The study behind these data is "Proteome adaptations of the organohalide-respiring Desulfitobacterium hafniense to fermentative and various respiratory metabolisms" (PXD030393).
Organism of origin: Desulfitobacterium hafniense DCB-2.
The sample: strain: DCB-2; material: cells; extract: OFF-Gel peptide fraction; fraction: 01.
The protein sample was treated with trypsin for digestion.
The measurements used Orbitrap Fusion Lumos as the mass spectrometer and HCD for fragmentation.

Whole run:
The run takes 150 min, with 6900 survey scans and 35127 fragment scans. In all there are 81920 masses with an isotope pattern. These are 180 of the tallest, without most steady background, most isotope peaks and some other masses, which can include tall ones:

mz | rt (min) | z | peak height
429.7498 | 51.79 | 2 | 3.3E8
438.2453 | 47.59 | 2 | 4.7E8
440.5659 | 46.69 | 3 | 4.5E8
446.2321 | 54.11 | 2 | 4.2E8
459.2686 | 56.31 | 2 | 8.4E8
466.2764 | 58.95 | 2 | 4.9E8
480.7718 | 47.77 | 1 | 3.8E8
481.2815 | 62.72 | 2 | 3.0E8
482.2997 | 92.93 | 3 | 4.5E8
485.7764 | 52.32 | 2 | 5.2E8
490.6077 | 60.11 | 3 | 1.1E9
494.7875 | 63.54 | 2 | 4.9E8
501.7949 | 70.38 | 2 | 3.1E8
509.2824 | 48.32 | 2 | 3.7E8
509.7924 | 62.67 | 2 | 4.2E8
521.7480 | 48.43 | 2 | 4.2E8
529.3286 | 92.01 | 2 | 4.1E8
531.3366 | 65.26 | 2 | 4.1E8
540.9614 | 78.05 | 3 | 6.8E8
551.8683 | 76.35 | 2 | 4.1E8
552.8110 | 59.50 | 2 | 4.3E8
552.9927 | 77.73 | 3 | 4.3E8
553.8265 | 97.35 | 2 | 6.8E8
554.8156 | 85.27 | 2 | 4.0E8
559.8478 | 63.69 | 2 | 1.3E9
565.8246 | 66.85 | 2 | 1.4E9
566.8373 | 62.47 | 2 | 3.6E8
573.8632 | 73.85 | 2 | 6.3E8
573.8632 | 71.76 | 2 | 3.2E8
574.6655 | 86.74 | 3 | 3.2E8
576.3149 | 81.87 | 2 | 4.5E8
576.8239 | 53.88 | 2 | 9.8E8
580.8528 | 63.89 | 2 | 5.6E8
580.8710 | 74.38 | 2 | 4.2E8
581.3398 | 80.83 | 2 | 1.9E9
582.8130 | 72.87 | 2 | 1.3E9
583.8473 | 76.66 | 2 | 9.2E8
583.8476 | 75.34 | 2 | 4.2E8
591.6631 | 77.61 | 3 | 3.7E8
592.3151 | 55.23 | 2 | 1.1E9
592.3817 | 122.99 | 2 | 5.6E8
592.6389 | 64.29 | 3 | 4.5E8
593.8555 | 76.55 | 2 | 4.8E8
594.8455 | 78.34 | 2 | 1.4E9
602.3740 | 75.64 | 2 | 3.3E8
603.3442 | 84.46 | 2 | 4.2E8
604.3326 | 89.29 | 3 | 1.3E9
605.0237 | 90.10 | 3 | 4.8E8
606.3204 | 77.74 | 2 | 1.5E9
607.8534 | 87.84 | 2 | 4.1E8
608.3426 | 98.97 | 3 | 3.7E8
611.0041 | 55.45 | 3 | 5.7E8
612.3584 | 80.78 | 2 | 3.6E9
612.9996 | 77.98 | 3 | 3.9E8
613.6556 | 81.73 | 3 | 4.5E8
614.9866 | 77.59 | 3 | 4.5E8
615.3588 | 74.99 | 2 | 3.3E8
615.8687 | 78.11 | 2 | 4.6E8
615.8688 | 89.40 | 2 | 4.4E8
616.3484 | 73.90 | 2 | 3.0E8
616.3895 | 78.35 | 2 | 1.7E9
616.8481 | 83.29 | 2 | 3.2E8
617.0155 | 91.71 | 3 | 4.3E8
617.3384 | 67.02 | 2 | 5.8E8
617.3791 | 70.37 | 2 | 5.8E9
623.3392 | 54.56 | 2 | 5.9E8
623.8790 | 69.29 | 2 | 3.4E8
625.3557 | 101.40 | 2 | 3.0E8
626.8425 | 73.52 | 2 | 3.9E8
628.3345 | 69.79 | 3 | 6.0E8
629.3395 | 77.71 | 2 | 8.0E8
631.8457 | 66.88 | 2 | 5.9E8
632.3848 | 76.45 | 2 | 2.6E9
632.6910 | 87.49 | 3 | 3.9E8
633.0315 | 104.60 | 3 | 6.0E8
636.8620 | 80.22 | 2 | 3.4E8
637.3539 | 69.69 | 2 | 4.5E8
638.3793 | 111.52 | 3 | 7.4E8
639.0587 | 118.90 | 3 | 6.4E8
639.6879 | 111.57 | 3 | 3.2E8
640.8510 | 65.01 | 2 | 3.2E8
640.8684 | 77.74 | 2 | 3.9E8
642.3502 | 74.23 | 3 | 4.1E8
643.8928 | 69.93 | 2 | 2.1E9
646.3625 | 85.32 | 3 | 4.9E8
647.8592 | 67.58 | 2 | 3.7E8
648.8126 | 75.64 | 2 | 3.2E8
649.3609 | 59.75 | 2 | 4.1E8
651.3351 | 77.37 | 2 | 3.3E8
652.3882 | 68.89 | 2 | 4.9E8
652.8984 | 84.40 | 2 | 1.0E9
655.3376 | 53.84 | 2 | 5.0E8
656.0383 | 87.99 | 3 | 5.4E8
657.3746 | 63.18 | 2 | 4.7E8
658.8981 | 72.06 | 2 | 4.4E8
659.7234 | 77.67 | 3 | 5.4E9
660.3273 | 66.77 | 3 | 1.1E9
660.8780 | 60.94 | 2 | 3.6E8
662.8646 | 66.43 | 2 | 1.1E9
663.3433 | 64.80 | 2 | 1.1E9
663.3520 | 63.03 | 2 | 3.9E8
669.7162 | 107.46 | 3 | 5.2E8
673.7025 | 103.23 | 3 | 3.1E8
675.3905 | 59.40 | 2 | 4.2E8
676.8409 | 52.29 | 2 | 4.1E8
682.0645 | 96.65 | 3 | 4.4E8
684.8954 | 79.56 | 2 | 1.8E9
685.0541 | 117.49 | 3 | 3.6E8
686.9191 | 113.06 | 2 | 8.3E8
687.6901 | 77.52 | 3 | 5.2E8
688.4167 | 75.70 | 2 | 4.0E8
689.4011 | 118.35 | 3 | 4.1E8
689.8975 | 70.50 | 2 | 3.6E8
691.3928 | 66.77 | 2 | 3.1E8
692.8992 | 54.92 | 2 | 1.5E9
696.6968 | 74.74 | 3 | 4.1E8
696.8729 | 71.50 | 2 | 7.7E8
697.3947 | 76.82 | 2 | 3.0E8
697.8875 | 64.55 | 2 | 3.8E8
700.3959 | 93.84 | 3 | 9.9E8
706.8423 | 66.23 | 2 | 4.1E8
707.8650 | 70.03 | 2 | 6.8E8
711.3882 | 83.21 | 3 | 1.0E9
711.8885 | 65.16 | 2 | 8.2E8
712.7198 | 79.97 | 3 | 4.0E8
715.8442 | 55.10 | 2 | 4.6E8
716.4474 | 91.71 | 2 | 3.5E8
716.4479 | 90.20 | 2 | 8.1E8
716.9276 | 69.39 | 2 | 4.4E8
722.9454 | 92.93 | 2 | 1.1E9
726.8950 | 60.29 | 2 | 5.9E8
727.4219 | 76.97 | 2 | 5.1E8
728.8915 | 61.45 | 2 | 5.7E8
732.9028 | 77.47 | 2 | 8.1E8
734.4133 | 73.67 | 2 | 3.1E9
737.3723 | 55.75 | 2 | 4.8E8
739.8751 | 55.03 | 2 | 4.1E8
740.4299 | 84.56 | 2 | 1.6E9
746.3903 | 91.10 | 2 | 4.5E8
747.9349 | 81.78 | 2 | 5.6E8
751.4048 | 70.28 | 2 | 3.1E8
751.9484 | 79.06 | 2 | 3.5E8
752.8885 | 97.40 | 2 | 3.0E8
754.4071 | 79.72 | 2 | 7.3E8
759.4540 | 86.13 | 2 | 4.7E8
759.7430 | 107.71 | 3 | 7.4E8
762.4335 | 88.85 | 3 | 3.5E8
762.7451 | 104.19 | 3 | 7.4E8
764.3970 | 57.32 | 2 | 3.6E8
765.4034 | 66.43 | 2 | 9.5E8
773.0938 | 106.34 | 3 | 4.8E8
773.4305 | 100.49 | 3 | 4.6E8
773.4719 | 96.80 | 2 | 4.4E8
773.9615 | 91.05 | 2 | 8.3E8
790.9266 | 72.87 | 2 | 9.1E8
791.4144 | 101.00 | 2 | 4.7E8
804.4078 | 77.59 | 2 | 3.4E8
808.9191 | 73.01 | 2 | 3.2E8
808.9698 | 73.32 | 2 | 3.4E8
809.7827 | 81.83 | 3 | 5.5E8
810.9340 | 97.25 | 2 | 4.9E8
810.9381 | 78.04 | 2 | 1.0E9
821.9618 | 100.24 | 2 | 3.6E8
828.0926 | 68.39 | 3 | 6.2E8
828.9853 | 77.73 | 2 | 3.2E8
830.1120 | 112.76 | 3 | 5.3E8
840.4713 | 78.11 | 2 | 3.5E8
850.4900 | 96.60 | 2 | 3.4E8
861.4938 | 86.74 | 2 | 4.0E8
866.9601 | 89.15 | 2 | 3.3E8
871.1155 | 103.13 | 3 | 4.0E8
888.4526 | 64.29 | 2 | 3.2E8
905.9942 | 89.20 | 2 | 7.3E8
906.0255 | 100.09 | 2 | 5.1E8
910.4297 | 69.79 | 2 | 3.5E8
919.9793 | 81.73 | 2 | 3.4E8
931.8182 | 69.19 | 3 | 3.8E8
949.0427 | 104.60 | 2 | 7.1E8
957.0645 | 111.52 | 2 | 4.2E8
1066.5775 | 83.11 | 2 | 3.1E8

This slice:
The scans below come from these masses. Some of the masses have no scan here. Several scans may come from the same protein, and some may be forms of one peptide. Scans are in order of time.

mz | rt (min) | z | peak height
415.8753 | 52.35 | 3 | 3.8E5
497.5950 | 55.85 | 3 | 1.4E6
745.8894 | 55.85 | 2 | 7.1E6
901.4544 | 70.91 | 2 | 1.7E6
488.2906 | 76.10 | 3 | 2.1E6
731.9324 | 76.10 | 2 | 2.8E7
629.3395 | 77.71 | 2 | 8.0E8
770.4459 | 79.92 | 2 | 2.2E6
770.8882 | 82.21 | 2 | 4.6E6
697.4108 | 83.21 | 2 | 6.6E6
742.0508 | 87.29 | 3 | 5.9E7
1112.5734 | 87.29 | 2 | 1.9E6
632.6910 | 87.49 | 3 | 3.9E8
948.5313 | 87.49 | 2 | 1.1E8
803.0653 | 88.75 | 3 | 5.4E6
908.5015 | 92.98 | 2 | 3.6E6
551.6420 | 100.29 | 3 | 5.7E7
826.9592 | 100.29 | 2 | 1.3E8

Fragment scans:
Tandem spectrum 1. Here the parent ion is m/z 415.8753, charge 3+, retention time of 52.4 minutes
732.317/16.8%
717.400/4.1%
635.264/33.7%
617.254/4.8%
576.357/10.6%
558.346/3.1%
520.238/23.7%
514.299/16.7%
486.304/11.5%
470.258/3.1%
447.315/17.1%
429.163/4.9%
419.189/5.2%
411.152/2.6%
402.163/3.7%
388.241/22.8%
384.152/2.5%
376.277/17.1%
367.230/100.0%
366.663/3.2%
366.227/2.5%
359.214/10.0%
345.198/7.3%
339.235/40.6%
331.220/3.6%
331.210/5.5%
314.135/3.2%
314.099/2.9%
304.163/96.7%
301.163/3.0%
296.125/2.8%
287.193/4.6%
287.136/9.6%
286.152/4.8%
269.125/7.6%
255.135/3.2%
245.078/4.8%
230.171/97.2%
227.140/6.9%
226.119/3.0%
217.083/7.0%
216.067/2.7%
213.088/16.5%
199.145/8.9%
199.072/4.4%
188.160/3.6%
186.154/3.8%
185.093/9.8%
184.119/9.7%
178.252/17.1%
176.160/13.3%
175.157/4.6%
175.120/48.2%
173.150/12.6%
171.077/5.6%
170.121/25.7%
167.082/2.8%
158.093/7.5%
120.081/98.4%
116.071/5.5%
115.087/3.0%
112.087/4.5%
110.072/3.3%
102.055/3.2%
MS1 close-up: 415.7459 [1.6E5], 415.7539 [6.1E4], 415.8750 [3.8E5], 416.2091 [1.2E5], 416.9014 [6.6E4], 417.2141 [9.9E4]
First choice: (+229.16)-HFPDTDER (99%)
Source protein: 2-C-methyl-D-erythritol 2,4-cyclodiphosphate synthase (ispF, B8G1T9)
Peak identities: 102.055 is imm(E); 110.072 is imm(H); 112.087 is imm(R-17); 120.081 is imm(F); 158.093 is y1-17; 175.120 is y1; 184.119 is b1^2+; 185.093 is internal PD-28; 199.072 is internal DT-18; 213.088 is internal PD; 217.083 is internal DT; 230.171 is intact tag; 245.078 is internal DE; 286.152 is y2-18; 287.136 is y2-17; 296.125 is internal PDT-18; 304.163 is y2; 314.135 is internal PDT; 339.235 is a1; 366.663 is y6^2+; 367.230 is b1; 402.163 is y3-17; 419.189 is y3; 429.163 is internal PDTD; 486.304 is a2; 514.299 is b2; 520.238 is y4; 617.254 is y5-18; 635.264 is y5; 732.317 is y6

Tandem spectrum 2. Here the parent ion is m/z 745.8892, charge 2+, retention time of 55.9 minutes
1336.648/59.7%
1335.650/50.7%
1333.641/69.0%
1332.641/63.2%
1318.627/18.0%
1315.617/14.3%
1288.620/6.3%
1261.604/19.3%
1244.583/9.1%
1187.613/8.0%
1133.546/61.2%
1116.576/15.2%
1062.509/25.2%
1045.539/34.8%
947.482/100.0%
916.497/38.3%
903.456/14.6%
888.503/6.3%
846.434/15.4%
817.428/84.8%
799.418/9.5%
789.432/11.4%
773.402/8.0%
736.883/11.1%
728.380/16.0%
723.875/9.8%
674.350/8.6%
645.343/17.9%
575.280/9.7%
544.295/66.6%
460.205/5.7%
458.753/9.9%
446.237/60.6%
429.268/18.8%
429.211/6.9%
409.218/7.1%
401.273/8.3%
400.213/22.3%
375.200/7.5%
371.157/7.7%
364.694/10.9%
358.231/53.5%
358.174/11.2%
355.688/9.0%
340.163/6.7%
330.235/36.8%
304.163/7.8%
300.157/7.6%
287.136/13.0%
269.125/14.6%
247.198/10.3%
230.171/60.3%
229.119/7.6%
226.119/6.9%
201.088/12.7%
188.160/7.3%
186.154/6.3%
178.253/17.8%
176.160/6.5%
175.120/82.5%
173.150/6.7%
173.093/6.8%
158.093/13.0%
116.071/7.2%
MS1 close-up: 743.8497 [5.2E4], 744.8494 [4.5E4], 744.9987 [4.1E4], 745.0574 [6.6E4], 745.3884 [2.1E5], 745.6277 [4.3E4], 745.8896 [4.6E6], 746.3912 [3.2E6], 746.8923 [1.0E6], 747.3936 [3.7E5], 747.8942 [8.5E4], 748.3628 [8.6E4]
First choice: (+229.16)-QADTTAVEAAER (99%)
Source protein: Aspartyl/glutamyl-tRNA(Asn/Gln) amidotransferase subunit C (gatC, B8FXM4)
Peak identities: 158.093 is y1-17; 173.093 is internal TA; 175.120 is y1; 201.088 is internal EA; 229.119 is internal VE; 230.171 is intact tag; 287.136 is y2-17; 300.157 is internal AVE; 304.163 is y2; 330.235 is a1; 358.174 is y3-17; 358.231 is b1; 375.200 is y3; 401.273 is a2; 429.211 is y4-17; 429.268 is b2; 446.237 is y4; 544.295 is b3; 575.280 is y5; 645.343 is b4; 674.350 is y6; 728.380 is b5-18; 736.883 is prec-18^2+; 789.432 is a6; 799.418 is b6-18; 817.428 is b6; 846.434 is y8; 888.503 is a7; 916.497 is b7; 947.482 is y9; 1045.539 is b8; 1062.509 is y10; 1116.576 is b9; 1133.546 is y11; 1187.613 is b10

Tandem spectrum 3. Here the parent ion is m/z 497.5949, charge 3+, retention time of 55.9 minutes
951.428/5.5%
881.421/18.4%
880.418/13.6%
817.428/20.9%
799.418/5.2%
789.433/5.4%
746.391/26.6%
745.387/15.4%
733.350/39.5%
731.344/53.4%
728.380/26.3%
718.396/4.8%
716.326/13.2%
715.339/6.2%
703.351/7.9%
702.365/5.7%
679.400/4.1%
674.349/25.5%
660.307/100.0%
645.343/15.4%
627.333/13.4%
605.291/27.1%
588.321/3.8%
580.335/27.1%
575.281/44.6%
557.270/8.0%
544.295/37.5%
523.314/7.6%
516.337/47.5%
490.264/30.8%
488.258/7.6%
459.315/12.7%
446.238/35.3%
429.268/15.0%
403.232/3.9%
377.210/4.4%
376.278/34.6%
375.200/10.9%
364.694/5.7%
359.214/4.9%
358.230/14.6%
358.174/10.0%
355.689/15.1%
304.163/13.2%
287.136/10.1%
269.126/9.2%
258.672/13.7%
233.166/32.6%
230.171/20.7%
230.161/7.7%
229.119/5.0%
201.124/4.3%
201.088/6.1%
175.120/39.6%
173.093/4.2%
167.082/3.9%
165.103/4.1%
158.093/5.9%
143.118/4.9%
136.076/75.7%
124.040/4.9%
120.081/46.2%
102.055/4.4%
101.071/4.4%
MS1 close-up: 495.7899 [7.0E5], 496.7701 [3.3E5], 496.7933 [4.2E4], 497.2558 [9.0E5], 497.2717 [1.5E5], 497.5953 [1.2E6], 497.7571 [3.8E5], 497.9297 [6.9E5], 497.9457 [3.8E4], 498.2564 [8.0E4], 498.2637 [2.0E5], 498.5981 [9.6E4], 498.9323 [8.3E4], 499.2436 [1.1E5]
Same neutral mass as scan 2, in a different charge state and at about the same time. The peaks in common include that scan's b4, b6, y1, y2, y3, y4, y5 and y6.
First choice: (+229.16)-QADTTAVEAAER (99%)
Source protein: Aspartyl/glutamyl-tRNA(Asn/Gln) amidotransferase subunit C (gatC, B8FXM4)
Peak identities: 101.071 is imm(Q); 102.055 is imm(E); 158.093 is y1-17; 175.120 is y1; 230.171 is intact tag; 287.136 is y2-17; 304.163 is y2; 358.174 is y3-17; 358.230 is b1; 375.200 is y3; 429.268 is b2; 446.238 is y4; 544.295 is b3; 557.270 is y5-18; 575.281 is y5; 627.333 is b4-18; 645.343 is b4; 674.349 is y6; 718.396 is a5; 728.380 is b5-18; 745.387 is y7; 746.391 is b5; 789.433 is a6; 799.418 is b6-18; 817.428 is b6

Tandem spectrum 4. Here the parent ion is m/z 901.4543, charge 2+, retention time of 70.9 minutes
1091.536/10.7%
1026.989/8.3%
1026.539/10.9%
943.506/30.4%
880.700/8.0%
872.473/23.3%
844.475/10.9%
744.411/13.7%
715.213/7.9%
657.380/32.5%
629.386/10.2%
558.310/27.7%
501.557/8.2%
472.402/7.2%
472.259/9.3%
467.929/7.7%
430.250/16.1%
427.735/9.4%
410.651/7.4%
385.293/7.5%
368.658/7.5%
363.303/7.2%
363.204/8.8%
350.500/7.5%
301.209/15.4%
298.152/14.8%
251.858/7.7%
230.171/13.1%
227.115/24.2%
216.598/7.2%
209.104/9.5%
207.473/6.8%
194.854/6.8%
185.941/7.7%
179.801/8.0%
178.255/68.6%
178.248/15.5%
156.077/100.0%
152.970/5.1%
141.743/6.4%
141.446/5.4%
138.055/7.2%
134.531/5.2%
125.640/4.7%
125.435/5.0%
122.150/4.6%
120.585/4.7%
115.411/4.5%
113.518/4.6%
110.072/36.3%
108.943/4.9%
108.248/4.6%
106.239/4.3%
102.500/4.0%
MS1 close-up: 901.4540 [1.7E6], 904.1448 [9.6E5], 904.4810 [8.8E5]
First choice: (+229.16)-AEQVSQAM(+15.99)VDSLAAH (99%)
Source protein: Homoserine kinase (thrB, B8FU92)
Peak identities: 110.072 is imm(H); 156.077 is y1; 209.104 is y2-18; 227.115 is y2; 230.171 is intact tag; 298.152 is y3; 301.209 is b1; 430.250 is b2; 558.310 is b3; 629.386 is a4; 657.380 is b4; 744.411 is b5; 844.475 is a6; 872.473 is b6; 943.506 is b7; 1026.539 is b8-64

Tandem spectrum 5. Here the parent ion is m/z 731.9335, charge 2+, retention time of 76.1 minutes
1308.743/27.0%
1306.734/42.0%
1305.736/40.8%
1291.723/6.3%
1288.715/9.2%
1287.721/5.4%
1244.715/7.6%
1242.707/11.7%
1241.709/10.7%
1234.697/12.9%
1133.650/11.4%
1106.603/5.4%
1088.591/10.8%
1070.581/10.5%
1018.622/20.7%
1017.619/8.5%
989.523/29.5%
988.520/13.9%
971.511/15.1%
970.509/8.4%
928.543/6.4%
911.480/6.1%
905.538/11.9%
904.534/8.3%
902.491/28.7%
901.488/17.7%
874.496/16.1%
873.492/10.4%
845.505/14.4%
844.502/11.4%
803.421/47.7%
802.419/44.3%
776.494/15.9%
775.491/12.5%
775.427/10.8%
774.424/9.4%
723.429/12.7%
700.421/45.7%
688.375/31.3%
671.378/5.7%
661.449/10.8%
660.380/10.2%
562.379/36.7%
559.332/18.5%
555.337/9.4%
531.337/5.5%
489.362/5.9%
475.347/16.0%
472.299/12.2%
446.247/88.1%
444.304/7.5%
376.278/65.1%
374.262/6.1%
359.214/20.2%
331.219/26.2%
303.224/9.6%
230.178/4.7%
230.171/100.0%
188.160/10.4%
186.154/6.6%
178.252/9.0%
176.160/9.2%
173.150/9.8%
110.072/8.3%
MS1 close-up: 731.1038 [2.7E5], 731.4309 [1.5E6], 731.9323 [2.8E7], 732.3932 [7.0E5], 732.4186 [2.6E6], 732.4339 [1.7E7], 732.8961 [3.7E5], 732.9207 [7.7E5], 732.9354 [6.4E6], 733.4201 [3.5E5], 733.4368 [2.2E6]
First choice: (+229.16)-TDLENVSVK(+229.16) (99%)
Source protein: 2-C-methyl-D-erythritol 2,4-cyclodiphosphate synthase (ispF, B8G1T9)
Peak identities: 230.171 is intact tag; 303.224 is a1; 331.219 is b1; 376.278 is y1; 446.247 is b2; 475.347 is y2; 531.337 is a3; 559.332 is b3; 562.379 is y3; 660.380 is a4; 661.449 is y4; 688.375 is b4; 774.424 is a5; 775.491 is y5; 802.419 is b5; 873.492 is a6; 901.488 is b6; 904.534 is y6; 970.509 is b7-18; 988.520 is b7; 1017.619 is y7

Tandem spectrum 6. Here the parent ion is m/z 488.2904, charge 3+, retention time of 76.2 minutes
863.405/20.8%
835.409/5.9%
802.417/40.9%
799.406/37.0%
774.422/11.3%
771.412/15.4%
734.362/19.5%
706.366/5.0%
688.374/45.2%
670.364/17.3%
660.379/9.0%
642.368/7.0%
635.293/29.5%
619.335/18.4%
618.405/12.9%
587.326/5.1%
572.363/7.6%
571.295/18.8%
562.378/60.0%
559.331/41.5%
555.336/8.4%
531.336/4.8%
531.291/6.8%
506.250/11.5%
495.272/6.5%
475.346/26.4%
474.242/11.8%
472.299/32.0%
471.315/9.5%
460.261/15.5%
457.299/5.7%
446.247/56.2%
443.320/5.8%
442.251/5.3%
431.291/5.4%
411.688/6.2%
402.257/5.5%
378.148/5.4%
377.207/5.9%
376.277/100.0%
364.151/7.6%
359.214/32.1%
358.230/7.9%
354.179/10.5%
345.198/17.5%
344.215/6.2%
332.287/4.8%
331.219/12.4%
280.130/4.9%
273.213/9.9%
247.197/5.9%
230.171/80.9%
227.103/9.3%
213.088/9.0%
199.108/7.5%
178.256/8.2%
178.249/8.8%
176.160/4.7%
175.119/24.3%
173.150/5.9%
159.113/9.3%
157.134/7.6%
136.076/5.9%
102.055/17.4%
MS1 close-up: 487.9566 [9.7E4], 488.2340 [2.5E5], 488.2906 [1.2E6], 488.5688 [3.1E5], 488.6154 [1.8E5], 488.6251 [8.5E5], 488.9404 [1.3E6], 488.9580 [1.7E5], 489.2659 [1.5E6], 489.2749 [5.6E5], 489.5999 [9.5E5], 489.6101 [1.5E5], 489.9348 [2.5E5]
Same neutral mass as scan 5, at another charge and at about the same time. The peaks in common include scan 5's b1, b2, b3, b4, b5, y1, y2 and y3.
First choice: (+229.16)-TDLENVSVK(+229.16) (99%)
Source protein: 2-C-methyl-D-erythritol 2,4-cyclodiphosphate synthase (ispF, B8G1T9)
Peak identities: 102.055 is imm(E); 230.171 is intact tag; 331.219 is b1; 376.277 is y1; 446.247 is b2; 475.346 is y2; 531.336 is a3; 559.331 is b3; 562.378 is y3; 660.379 is a4; 670.364 is b4-18; 688.374 is b4; 774.422 is a5; 802.417 is b5

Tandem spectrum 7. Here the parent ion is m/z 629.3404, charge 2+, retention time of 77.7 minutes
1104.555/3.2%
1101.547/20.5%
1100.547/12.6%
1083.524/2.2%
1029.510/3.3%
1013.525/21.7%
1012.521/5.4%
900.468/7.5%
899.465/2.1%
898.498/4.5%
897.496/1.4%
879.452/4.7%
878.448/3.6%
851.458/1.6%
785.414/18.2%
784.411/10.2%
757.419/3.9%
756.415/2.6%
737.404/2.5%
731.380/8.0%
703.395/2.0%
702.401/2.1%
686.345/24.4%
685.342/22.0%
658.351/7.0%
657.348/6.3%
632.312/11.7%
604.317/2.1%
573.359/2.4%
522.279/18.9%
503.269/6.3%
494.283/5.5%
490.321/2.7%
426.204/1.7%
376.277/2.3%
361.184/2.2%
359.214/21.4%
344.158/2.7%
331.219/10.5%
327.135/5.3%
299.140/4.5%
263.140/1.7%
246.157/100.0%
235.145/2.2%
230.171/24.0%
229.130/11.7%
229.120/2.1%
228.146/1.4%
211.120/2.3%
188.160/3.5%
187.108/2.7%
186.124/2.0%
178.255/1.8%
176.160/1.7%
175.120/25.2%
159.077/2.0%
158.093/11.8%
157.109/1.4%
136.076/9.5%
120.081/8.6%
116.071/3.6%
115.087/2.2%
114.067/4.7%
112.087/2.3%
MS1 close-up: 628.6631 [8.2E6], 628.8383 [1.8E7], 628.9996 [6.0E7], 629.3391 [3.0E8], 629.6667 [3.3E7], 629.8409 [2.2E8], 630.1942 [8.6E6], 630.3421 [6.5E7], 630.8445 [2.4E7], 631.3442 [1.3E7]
First choice: (+229.16)-EYYVLDAR (99%)
Source protein: Rhodanese domain protein (Dhaf_1513, B8FP40)
Peak identities: 112.087 is imm(R-17); 136.076 is imm(Y); 157.109 is y1-18; 158.093 is y1-17; 175.120 is y1; 228.146 is y2-18; 229.120 is internal LD; 229.130 is y2-17; 230.171 is intact tag; 235.145 is internal YV-28; 246.157 is y2; 263.140 is internal YV; 299.140 is internal YY-28; 327.135 is internal YY; 331.219 is a1; 344.158 is y3-17; 359.214 is b1; 361.184 is y3; 426.204 is internal YYV; 494.283 is a2; 522.279 is b2; 657.348 is a3; 685.342 is b3; 756.415 is a4; 784.411 is b4; 897.496 is b5; 899.465 is y7; 1012.521 is b6
Probable co-eluting peptide: (+229.16)-ASDEVFIQEM(+15.99)NK(+229.16), charge 3, m/z 629.00; its peaks: 376.277 is y1; 490.321 is y2; 503.269 is b3; 632.312 is b4; 731.380 is b5; 878.448 is b6

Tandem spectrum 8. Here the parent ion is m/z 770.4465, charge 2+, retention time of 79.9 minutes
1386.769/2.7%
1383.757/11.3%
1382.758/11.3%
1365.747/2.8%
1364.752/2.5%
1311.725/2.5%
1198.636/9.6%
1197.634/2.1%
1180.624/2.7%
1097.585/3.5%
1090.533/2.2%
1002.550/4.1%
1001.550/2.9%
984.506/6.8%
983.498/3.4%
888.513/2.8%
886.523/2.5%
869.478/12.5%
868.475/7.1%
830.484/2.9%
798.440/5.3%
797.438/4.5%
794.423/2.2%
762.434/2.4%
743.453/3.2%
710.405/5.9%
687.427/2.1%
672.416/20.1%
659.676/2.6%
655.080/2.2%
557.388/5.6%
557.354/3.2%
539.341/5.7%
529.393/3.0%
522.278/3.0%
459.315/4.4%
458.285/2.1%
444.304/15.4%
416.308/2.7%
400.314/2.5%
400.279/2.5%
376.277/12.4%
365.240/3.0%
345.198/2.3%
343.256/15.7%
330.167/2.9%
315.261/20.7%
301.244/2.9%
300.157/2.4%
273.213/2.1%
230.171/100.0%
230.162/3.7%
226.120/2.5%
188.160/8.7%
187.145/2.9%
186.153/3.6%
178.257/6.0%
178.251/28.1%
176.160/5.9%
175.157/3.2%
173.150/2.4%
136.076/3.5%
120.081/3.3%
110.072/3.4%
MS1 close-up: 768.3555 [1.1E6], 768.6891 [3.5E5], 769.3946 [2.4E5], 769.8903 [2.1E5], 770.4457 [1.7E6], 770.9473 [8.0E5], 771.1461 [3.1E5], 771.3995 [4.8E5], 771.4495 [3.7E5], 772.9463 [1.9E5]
First choice: (+229.16)-ITIDASGNYK(+229.16) (99%)
Source protein: Rhodanese domain protein (Dhaf_1513, B8FP40)
Peak identities: 136.076 is imm(Y); 230.171 is intact tag; 300.157 is internal IDA; 315.261 is a1; 330.167 is internal TID; 343.256 is b1; 376.277 is y1; 416.308 is a2; 444.304 is b2; 529.393 is a3; 539.341 is y2; 557.388 is b3; 672.416 is b4; 710.405 is y4; 743.453 is b5; 797.438 is y5; 830.484 is b6; 868.475 is y6; 983.498 is y7; 1001.550 is b8; 1197.634 is y9

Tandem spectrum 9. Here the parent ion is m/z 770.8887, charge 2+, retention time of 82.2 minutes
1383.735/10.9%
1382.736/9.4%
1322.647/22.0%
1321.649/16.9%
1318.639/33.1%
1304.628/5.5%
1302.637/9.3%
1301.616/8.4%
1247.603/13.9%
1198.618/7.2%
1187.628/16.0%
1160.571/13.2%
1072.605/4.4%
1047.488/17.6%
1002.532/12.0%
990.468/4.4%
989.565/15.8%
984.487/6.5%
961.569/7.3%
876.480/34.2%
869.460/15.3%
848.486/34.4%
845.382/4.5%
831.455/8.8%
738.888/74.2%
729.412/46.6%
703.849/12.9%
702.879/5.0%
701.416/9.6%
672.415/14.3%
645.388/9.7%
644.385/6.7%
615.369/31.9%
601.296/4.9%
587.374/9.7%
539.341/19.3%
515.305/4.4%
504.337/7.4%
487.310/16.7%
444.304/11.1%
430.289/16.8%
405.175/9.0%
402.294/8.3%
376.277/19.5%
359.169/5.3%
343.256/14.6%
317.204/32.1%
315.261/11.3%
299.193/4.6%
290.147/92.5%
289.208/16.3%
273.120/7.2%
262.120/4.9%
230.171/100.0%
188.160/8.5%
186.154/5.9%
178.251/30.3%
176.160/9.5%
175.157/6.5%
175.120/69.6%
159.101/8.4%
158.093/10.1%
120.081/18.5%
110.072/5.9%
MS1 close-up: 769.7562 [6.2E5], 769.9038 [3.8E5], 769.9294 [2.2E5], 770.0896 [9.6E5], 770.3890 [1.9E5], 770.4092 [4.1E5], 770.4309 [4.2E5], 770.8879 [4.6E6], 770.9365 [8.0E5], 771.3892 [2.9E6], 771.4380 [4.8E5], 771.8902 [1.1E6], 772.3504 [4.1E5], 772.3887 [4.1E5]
First choice: (+229.16)-SLGQNFLM(+15.99)DDR (99%)
Source protein: Ribosomal RNA small subunit methyltransferase A (rsmA, B8FY38)
Peak identities: 120.081 is imm(F); 158.093 is y1-17; 175.120 is y1; 230.171 is intact tag; 273.120 is y2-17; 289.208 is a1; 290.147 is y2; 317.204 is b1; 402.294 is a2; 405.175 is y3; 430.289 is b2; 487.310 is b3; 587.374 is a4; 601.296 is y5-64; 615.369 is b4; 701.416 is a5; 729.412 is b5; 738.888 is prec-64^2+; 848.486 is a6; 876.480 is b6; 961.569 is a7; 989.565 is b7; 990.468 is y8-64; 1047.488 is y9-64; 1072.605 is b8-64; 1160.571 is y10-64; 1187.628 is b9-64

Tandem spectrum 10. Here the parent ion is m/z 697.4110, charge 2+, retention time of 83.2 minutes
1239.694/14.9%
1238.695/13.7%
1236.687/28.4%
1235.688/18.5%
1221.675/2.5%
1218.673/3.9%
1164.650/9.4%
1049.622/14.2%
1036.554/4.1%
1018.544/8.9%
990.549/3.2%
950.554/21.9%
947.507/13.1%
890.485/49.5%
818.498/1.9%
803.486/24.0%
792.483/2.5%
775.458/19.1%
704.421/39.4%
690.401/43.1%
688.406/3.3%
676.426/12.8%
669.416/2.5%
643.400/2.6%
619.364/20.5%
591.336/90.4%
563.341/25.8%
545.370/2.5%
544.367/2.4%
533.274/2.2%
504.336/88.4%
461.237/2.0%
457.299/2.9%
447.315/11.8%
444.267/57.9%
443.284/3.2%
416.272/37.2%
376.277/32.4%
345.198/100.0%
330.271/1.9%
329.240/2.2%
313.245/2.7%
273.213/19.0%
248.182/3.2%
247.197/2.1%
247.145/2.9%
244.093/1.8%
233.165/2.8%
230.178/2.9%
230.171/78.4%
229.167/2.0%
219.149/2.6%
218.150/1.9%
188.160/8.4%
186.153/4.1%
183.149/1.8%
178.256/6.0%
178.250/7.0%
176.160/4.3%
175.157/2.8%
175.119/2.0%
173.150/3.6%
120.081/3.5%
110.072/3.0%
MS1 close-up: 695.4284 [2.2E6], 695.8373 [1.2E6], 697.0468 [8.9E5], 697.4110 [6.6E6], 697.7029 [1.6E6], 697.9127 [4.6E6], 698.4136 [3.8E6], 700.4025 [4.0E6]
First choice: (+229.16)-DVFIADGAK(+229.16) (99%)
Source protein: Ferripyochelin binding protein (Fbp) (Dhaf_1343, B8G281)
Peak identities: 120.081 is imm(F); 219.149 is internal VF-28; 230.171 is intact tag; 244.093 is internal ADG; 247.145 is internal VF; 345.198 is b1; 376.277 is y1; 416.272 is a2; 444.267 is b2; 447.315 is y2; 504.336 is y3; 563.341 is a3; 591.336 is b3; 619.364 is y4; 676.426 is a4; 688.406 is prec-18^2+; 690.401 is y5; 704.421 is b4; 775.458 is b5; 803.486 is y6; 890.485 is b6; 947.507 is b7; 950.554 is y7; 990.549 is a8; 1018.544 is b8; 1049.622 is y8

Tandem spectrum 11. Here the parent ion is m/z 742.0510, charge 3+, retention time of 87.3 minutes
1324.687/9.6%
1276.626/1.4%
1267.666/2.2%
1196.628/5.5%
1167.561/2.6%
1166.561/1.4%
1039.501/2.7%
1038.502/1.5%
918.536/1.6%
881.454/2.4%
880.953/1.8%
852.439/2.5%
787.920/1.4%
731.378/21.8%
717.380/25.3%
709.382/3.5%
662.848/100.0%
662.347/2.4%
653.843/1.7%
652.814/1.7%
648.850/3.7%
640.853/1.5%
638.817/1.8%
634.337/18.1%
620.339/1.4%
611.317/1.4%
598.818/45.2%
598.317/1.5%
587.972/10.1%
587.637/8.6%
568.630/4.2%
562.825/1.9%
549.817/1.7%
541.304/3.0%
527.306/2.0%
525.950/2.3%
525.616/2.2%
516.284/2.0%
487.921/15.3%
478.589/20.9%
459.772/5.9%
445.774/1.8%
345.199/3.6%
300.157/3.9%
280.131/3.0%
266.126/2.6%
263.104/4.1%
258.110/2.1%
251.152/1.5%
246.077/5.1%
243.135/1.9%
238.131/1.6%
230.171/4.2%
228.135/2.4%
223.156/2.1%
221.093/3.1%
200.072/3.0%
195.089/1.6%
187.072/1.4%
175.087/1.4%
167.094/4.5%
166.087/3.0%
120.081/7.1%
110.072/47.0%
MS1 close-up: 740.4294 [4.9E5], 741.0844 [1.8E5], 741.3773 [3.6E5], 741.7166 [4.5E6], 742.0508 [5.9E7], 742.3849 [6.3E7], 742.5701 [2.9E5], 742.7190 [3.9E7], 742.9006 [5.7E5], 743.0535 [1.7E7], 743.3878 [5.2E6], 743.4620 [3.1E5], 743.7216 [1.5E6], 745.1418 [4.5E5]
First choice: (+229.16)-DK(+229.16)SEYDAGHIEGALNF (99%)
Source protein: Rhodanese domain protein (Dhaf_1513, B8FP40)
Peak identities: 110.072 is imm(H); 120.081 is imm(F); 166.087 is y1; 167.094 is internal GH-28; 187.072 is internal DA; 195.089 is internal GH; 223.156 is internal HI-28; 228.135 is internal LN; 230.171 is intact tag; 243.135 is internal IE; 251.152 is internal HI; 258.110 is internal EGA; 263.104 is y2-17; 266.126 is internal AGH; 280.131 is y2; 300.157 is internal IEG; 345.199 is b1; 459.772 is b4^2+; 541.304 is b5^2+; 598.818 is b6^2+; 634.337 is b7^2+; 653.843 is b8-18^2+; 662.848 is b8^2+; 731.378 is b9^2+; 787.920 is b10^2+; 852.439 is b11^2+; 880.953 is b12^2+; 881.454 is b12^2+ 13C; 918.536 is b4; 1196.628 is b6; 1267.666 is b7; 1324.687 is b8

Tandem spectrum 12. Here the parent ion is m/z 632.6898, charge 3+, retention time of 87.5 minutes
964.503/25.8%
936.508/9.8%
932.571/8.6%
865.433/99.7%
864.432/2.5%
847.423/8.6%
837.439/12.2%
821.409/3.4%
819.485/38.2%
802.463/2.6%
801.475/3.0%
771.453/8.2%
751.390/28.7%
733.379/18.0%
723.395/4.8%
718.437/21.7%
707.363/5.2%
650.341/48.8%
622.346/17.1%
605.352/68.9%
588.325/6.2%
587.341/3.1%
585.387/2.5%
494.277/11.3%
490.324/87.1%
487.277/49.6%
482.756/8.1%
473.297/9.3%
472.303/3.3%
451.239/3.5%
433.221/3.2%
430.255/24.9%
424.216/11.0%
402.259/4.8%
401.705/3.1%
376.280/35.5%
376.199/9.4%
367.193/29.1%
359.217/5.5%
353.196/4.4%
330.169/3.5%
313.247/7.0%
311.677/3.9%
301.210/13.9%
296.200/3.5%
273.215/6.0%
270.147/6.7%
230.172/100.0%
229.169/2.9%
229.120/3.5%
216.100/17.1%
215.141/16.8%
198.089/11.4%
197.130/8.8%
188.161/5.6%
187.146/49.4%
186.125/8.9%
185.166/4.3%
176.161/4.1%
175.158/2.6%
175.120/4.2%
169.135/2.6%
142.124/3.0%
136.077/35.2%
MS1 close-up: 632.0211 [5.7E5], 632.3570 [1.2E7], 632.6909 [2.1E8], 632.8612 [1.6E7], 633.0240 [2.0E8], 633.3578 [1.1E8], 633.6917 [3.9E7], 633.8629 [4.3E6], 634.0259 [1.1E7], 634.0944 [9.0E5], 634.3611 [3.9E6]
First choice: (+229.16)-AEGYTNVITLDNK(+229.16) (99%)
Source protein: Rhodanese domain protein (Dhaf_1513, B8FP40)
Peak identities: 136.077 is imm(Y); 187.146 is internal IT-28; 197.130 is internal IT-18; 198.089 is internal TN-18; 215.141 is internal IT; 216.100 is internal TN; 229.120 is internal LD; 230.172 is intact tag; 273.215 is a1; 301.210 is b1; 330.169 is internal TLD; 376.280 is y1; 402.259 is a2; 430.255 is b2; 473.297 is y2-17; 487.277 is b3; 490.324 is y2; 587.341 is y3-18; 588.325 is y3-17; 605.352 is y3; 622.346 is a4; 650.341 is b4; 718.437 is y4; 723.395 is a5; 733.379 is b5-18; 751.390 is b5; 801.475 is y5-18; 802.463 is y5-17; 819.485 is y5; 837.439 is a6; 847.423 is b6-18; 865.433 is b6; 932.571 is y6; 936.508 is a7; 964.503 is b7

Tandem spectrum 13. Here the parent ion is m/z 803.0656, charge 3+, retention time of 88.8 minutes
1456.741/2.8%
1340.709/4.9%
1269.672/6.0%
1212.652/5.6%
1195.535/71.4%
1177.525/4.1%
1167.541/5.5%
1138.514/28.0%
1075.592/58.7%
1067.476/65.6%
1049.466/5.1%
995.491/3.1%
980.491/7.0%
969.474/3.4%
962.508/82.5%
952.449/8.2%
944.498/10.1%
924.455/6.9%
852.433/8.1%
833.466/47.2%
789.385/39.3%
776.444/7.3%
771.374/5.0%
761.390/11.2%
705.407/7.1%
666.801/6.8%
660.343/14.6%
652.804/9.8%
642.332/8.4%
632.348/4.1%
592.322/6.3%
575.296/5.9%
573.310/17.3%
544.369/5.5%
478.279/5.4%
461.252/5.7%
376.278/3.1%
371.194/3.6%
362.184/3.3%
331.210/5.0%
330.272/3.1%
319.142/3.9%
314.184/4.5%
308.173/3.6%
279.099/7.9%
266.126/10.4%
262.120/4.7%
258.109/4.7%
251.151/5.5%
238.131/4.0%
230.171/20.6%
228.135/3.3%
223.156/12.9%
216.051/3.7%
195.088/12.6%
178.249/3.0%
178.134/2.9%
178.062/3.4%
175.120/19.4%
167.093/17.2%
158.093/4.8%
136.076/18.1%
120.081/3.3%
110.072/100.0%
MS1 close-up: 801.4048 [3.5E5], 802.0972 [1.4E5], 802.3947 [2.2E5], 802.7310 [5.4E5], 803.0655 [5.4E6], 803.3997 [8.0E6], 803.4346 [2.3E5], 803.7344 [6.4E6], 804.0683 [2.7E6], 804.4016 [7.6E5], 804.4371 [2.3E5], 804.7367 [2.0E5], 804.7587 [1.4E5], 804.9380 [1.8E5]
First choice: (+229.16)-DK(+100.02)SEYDAGHIEGALNFGVR (90%)
Source protein: Rhodanese domain protein (Dhaf_1513, B8FP40)
Peak identities: 110.072 is imm(H); 120.081 is imm(F); 136.076 is imm(Y); 158.093 is y1-17; 167.093 is internal GH-28; 175.120 is y1; 195.088 is internal GH; 223.156 is internal HI-28; 228.135 is internal LN; 230.171 is intact tag; 251.151 is internal HI; 258.109 is internal EGA; 262.120 is internal NF; 266.126 is internal AGH; 279.099 is internal YD; 308.173 is internal GHI; 314.184 is y3-17; 319.142 is internal NFG; 331.210 is y3; 371.194 is internal IEGA; 461.252 is y4-17; 478.279 is y4; 573.310 is b2; 575.296 is y5-17; 592.322 is y5; 632.348 is a3; 642.332 is b3-18; 660.343 is b3; 666.801 is b9^2+; 705.407 is y6; 761.390 is a4; 771.374 is b4-18; 776.444 is y7; 789.385 is b4; 833.466 is y8; 924.455 is a5; 944.498 is y9-18; 952.449 is b5; 962.508 is y9; 1049.466 is b6-18; 1067.476 is b6; 1075.592 is y10; 1138.514 is b7; 1167.541 is a8; 1177.525 is b8-18; 1195.535 is b8; 1212.652 is y11; 1269.672 is y12; 1340.709 is y13

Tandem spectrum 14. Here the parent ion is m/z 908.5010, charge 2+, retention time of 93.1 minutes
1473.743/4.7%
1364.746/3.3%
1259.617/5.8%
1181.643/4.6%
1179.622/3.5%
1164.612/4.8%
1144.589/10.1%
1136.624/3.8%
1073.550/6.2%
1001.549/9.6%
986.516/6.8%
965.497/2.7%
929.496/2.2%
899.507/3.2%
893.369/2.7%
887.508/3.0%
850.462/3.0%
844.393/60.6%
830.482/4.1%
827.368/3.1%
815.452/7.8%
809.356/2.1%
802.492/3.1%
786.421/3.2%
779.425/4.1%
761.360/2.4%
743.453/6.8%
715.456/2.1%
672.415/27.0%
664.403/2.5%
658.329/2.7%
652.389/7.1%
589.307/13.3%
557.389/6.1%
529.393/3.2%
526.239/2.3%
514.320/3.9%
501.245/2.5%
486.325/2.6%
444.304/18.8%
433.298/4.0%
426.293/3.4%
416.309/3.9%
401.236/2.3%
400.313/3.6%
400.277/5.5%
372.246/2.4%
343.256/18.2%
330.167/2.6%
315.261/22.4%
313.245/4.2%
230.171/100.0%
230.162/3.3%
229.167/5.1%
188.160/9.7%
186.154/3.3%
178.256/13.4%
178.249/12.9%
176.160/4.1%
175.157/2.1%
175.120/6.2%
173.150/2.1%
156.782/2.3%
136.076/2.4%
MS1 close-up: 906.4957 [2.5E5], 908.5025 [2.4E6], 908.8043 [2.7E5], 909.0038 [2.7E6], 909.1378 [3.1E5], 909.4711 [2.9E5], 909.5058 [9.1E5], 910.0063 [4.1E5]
Relative to scan 8, the neutral mass is about 276.11 Da heavier. Shared peaks include that scan's b1, b2, b3, b4, b5, b6 and b8. Shifted by that mass: that scan's y1 to 652.389 (y3 here), y2 to 815.452 (y4 here), y4 to 986.516 (y6 here), y5 to 1073.550 (y7 here), y6 to 1144.589 (y8 here).
First choice: (+229.16)-ITIDASGNYK(+229.16)FE (99%)
Source protein: Rhodanese domain protein (Dhaf_1513, B8FP40)
Peak identities: 136.076 is imm(Y); 230.171 is intact tag; 315.261 is a1; 330.167 is internal TID; 343.256 is b1; 416.309 is a2; 426.293 is b2-18; 444.304 is b2; 529.393 is a3; 557.389 is b3; 652.389 is y3; 672.415 is b4; 715.456 is a5; 743.453 is b5; 802.492 is a6; 815.452 is y4; 830.482 is b6; 887.508 is b7; 929.496 is y5; 986.516 is y6; 1001.549 is b8; 1073.550 is y7; 1136.624 is a9; 1144.589 is y8; 1164.612 is b9; 1259.617 is y9; 1473.743 is y11

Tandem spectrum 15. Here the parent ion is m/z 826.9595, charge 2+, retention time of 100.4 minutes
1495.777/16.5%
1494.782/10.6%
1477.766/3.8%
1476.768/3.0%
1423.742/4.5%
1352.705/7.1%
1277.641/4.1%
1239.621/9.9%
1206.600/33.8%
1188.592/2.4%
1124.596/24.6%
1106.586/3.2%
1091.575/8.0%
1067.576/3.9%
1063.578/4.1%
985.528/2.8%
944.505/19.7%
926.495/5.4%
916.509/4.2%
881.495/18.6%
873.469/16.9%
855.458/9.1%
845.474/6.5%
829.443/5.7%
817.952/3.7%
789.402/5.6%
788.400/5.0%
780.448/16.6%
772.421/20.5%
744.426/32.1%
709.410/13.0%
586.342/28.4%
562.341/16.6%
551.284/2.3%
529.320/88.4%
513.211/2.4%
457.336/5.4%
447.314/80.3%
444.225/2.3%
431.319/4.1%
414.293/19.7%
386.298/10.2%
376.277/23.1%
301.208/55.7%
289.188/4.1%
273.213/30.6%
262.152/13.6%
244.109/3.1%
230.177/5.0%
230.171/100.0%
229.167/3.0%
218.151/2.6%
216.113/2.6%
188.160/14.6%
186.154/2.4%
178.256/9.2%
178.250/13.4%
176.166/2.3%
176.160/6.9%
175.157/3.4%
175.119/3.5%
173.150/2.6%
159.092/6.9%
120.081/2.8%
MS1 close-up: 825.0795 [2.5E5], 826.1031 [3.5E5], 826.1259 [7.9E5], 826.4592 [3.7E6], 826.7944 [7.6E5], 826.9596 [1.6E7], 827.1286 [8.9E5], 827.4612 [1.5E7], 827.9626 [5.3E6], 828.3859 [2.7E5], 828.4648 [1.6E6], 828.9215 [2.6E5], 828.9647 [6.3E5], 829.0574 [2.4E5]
First choice: (+229.16)-ALDGWTAFDAK(+229.16) (99%)
Source protein: Rhodanese domain protein (Dhaf_1513, B8FP40)
Peak identities: 120.081 is imm(F); 159.092 is imm(W); 216.113 is internal GW-28; 230.171 is intact tag; 244.109 is internal GW; 273.213 is a1; 301.208 is b1; 376.277 is y1; 386.298 is a2; 414.293 is b2; 447.314 is y2; 529.320 is b3; 562.341 is y3; 586.342 is b4; 709.410 is y4; 744.426 is a5; 772.421 is b5; 780.448 is y5; 817.952 is prec-18^2+; 845.474 is a6; 855.458 is b6-18; 873.469 is b6; 881.495 is y6; 916.509 is a7; 926.495 is b7-18; 944.505 is b7; 1063.578 is a8; 1067.576 is y7; 1091.575 is b8; 1106.586 is y8-18; 1124.596 is y8; 1188.592 is b9-18; 1206.600 is b9; 1239.621 is y9; 1277.641 is b10; 1352.705 is y10

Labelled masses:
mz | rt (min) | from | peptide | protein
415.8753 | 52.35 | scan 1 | (+229.16)-HFPDTDER | ispF
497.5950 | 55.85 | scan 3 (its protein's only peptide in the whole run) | (+229.16)-QADTTAVEAAER | gatC (rests on one peptide)
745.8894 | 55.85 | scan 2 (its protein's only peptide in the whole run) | (+229.16)-QADTTAVEAAER | gatC (rests on one peptide)
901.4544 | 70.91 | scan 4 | (+229.16)-AEQVSQAM(+15.99)VDSLAAH | thrB
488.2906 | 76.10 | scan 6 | (+229.16)-TDLENVSVK(+229.16) | ispF
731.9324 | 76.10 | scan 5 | (+229.16)-TDLENVSVK(+229.16) | ispF
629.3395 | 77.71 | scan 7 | (+229.16)-EYYVLDAR | Rhodanese domain protein (B8FP40)
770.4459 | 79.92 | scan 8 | (+229.16)-ITIDASGNYK(+229.16) | Rhodanese domain protein (B8FP40)
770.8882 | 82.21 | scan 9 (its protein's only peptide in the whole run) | (+229.16)-SLGQNFLM(+15.99)DDR | rsmA (rests on one peptide)
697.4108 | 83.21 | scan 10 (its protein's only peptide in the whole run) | (+229.16)-DVFIADGAK(+229.16) | Ferripyochelin binding protein (Fbp) (B8G281) (rests on one peptide)
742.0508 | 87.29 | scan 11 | (+229.16)-DK(+229.16)SEYDAGHIEGALNF | Rhodanese domain protein (B8FP40)
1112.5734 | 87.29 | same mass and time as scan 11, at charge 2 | (+229.16)-DK(+229.16)SEYDAGHIEGALNF | Rhodanese domain protein (B8FP40)
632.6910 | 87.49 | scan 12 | (+229.16)-AEGYTNVITLDNK(+229.16) | Rhodanese domain protein (B8FP40)
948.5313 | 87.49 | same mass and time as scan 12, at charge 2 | (+229.16)-AEGYTNVITLDNK(+229.16) | Rhodanese domain protein (B8FP40)
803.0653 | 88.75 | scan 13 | (+229.16)-DK(+100.02)SEYDAGHIEGALNFGVR | Rhodanese domain protein (B8FP40)
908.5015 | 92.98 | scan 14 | (+229.16)-ITIDASGNYK(+229.16)FE | Rhodanese domain protein (B8FP40)
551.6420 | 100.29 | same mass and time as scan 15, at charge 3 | (+229.16)-ALDGWTAFDAK(+229.16) | Rhodanese domain protein (B8FP40)
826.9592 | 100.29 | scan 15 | (+229.16)-ALDGWTAFDAK(+229.16) | Rhodanese domain protein (B8FP40)

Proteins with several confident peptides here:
- Scans 1, 5 and 6: 2 peptides of 2-C-methyl-D-erythritol 2,4-cyclodiphosphate synthase (ispF, B8G1T9). These scans cover residues 61-68 and 123-131 of its 158 residues.
- Scans 7, 8, 11, 12, 13, 14 and 15: 7 peptides of Rhodanese domain protein (Dhaf_1513, B8FP40). These scans cover residues 163-173, 204-230 and 274-298 of its 298 residues.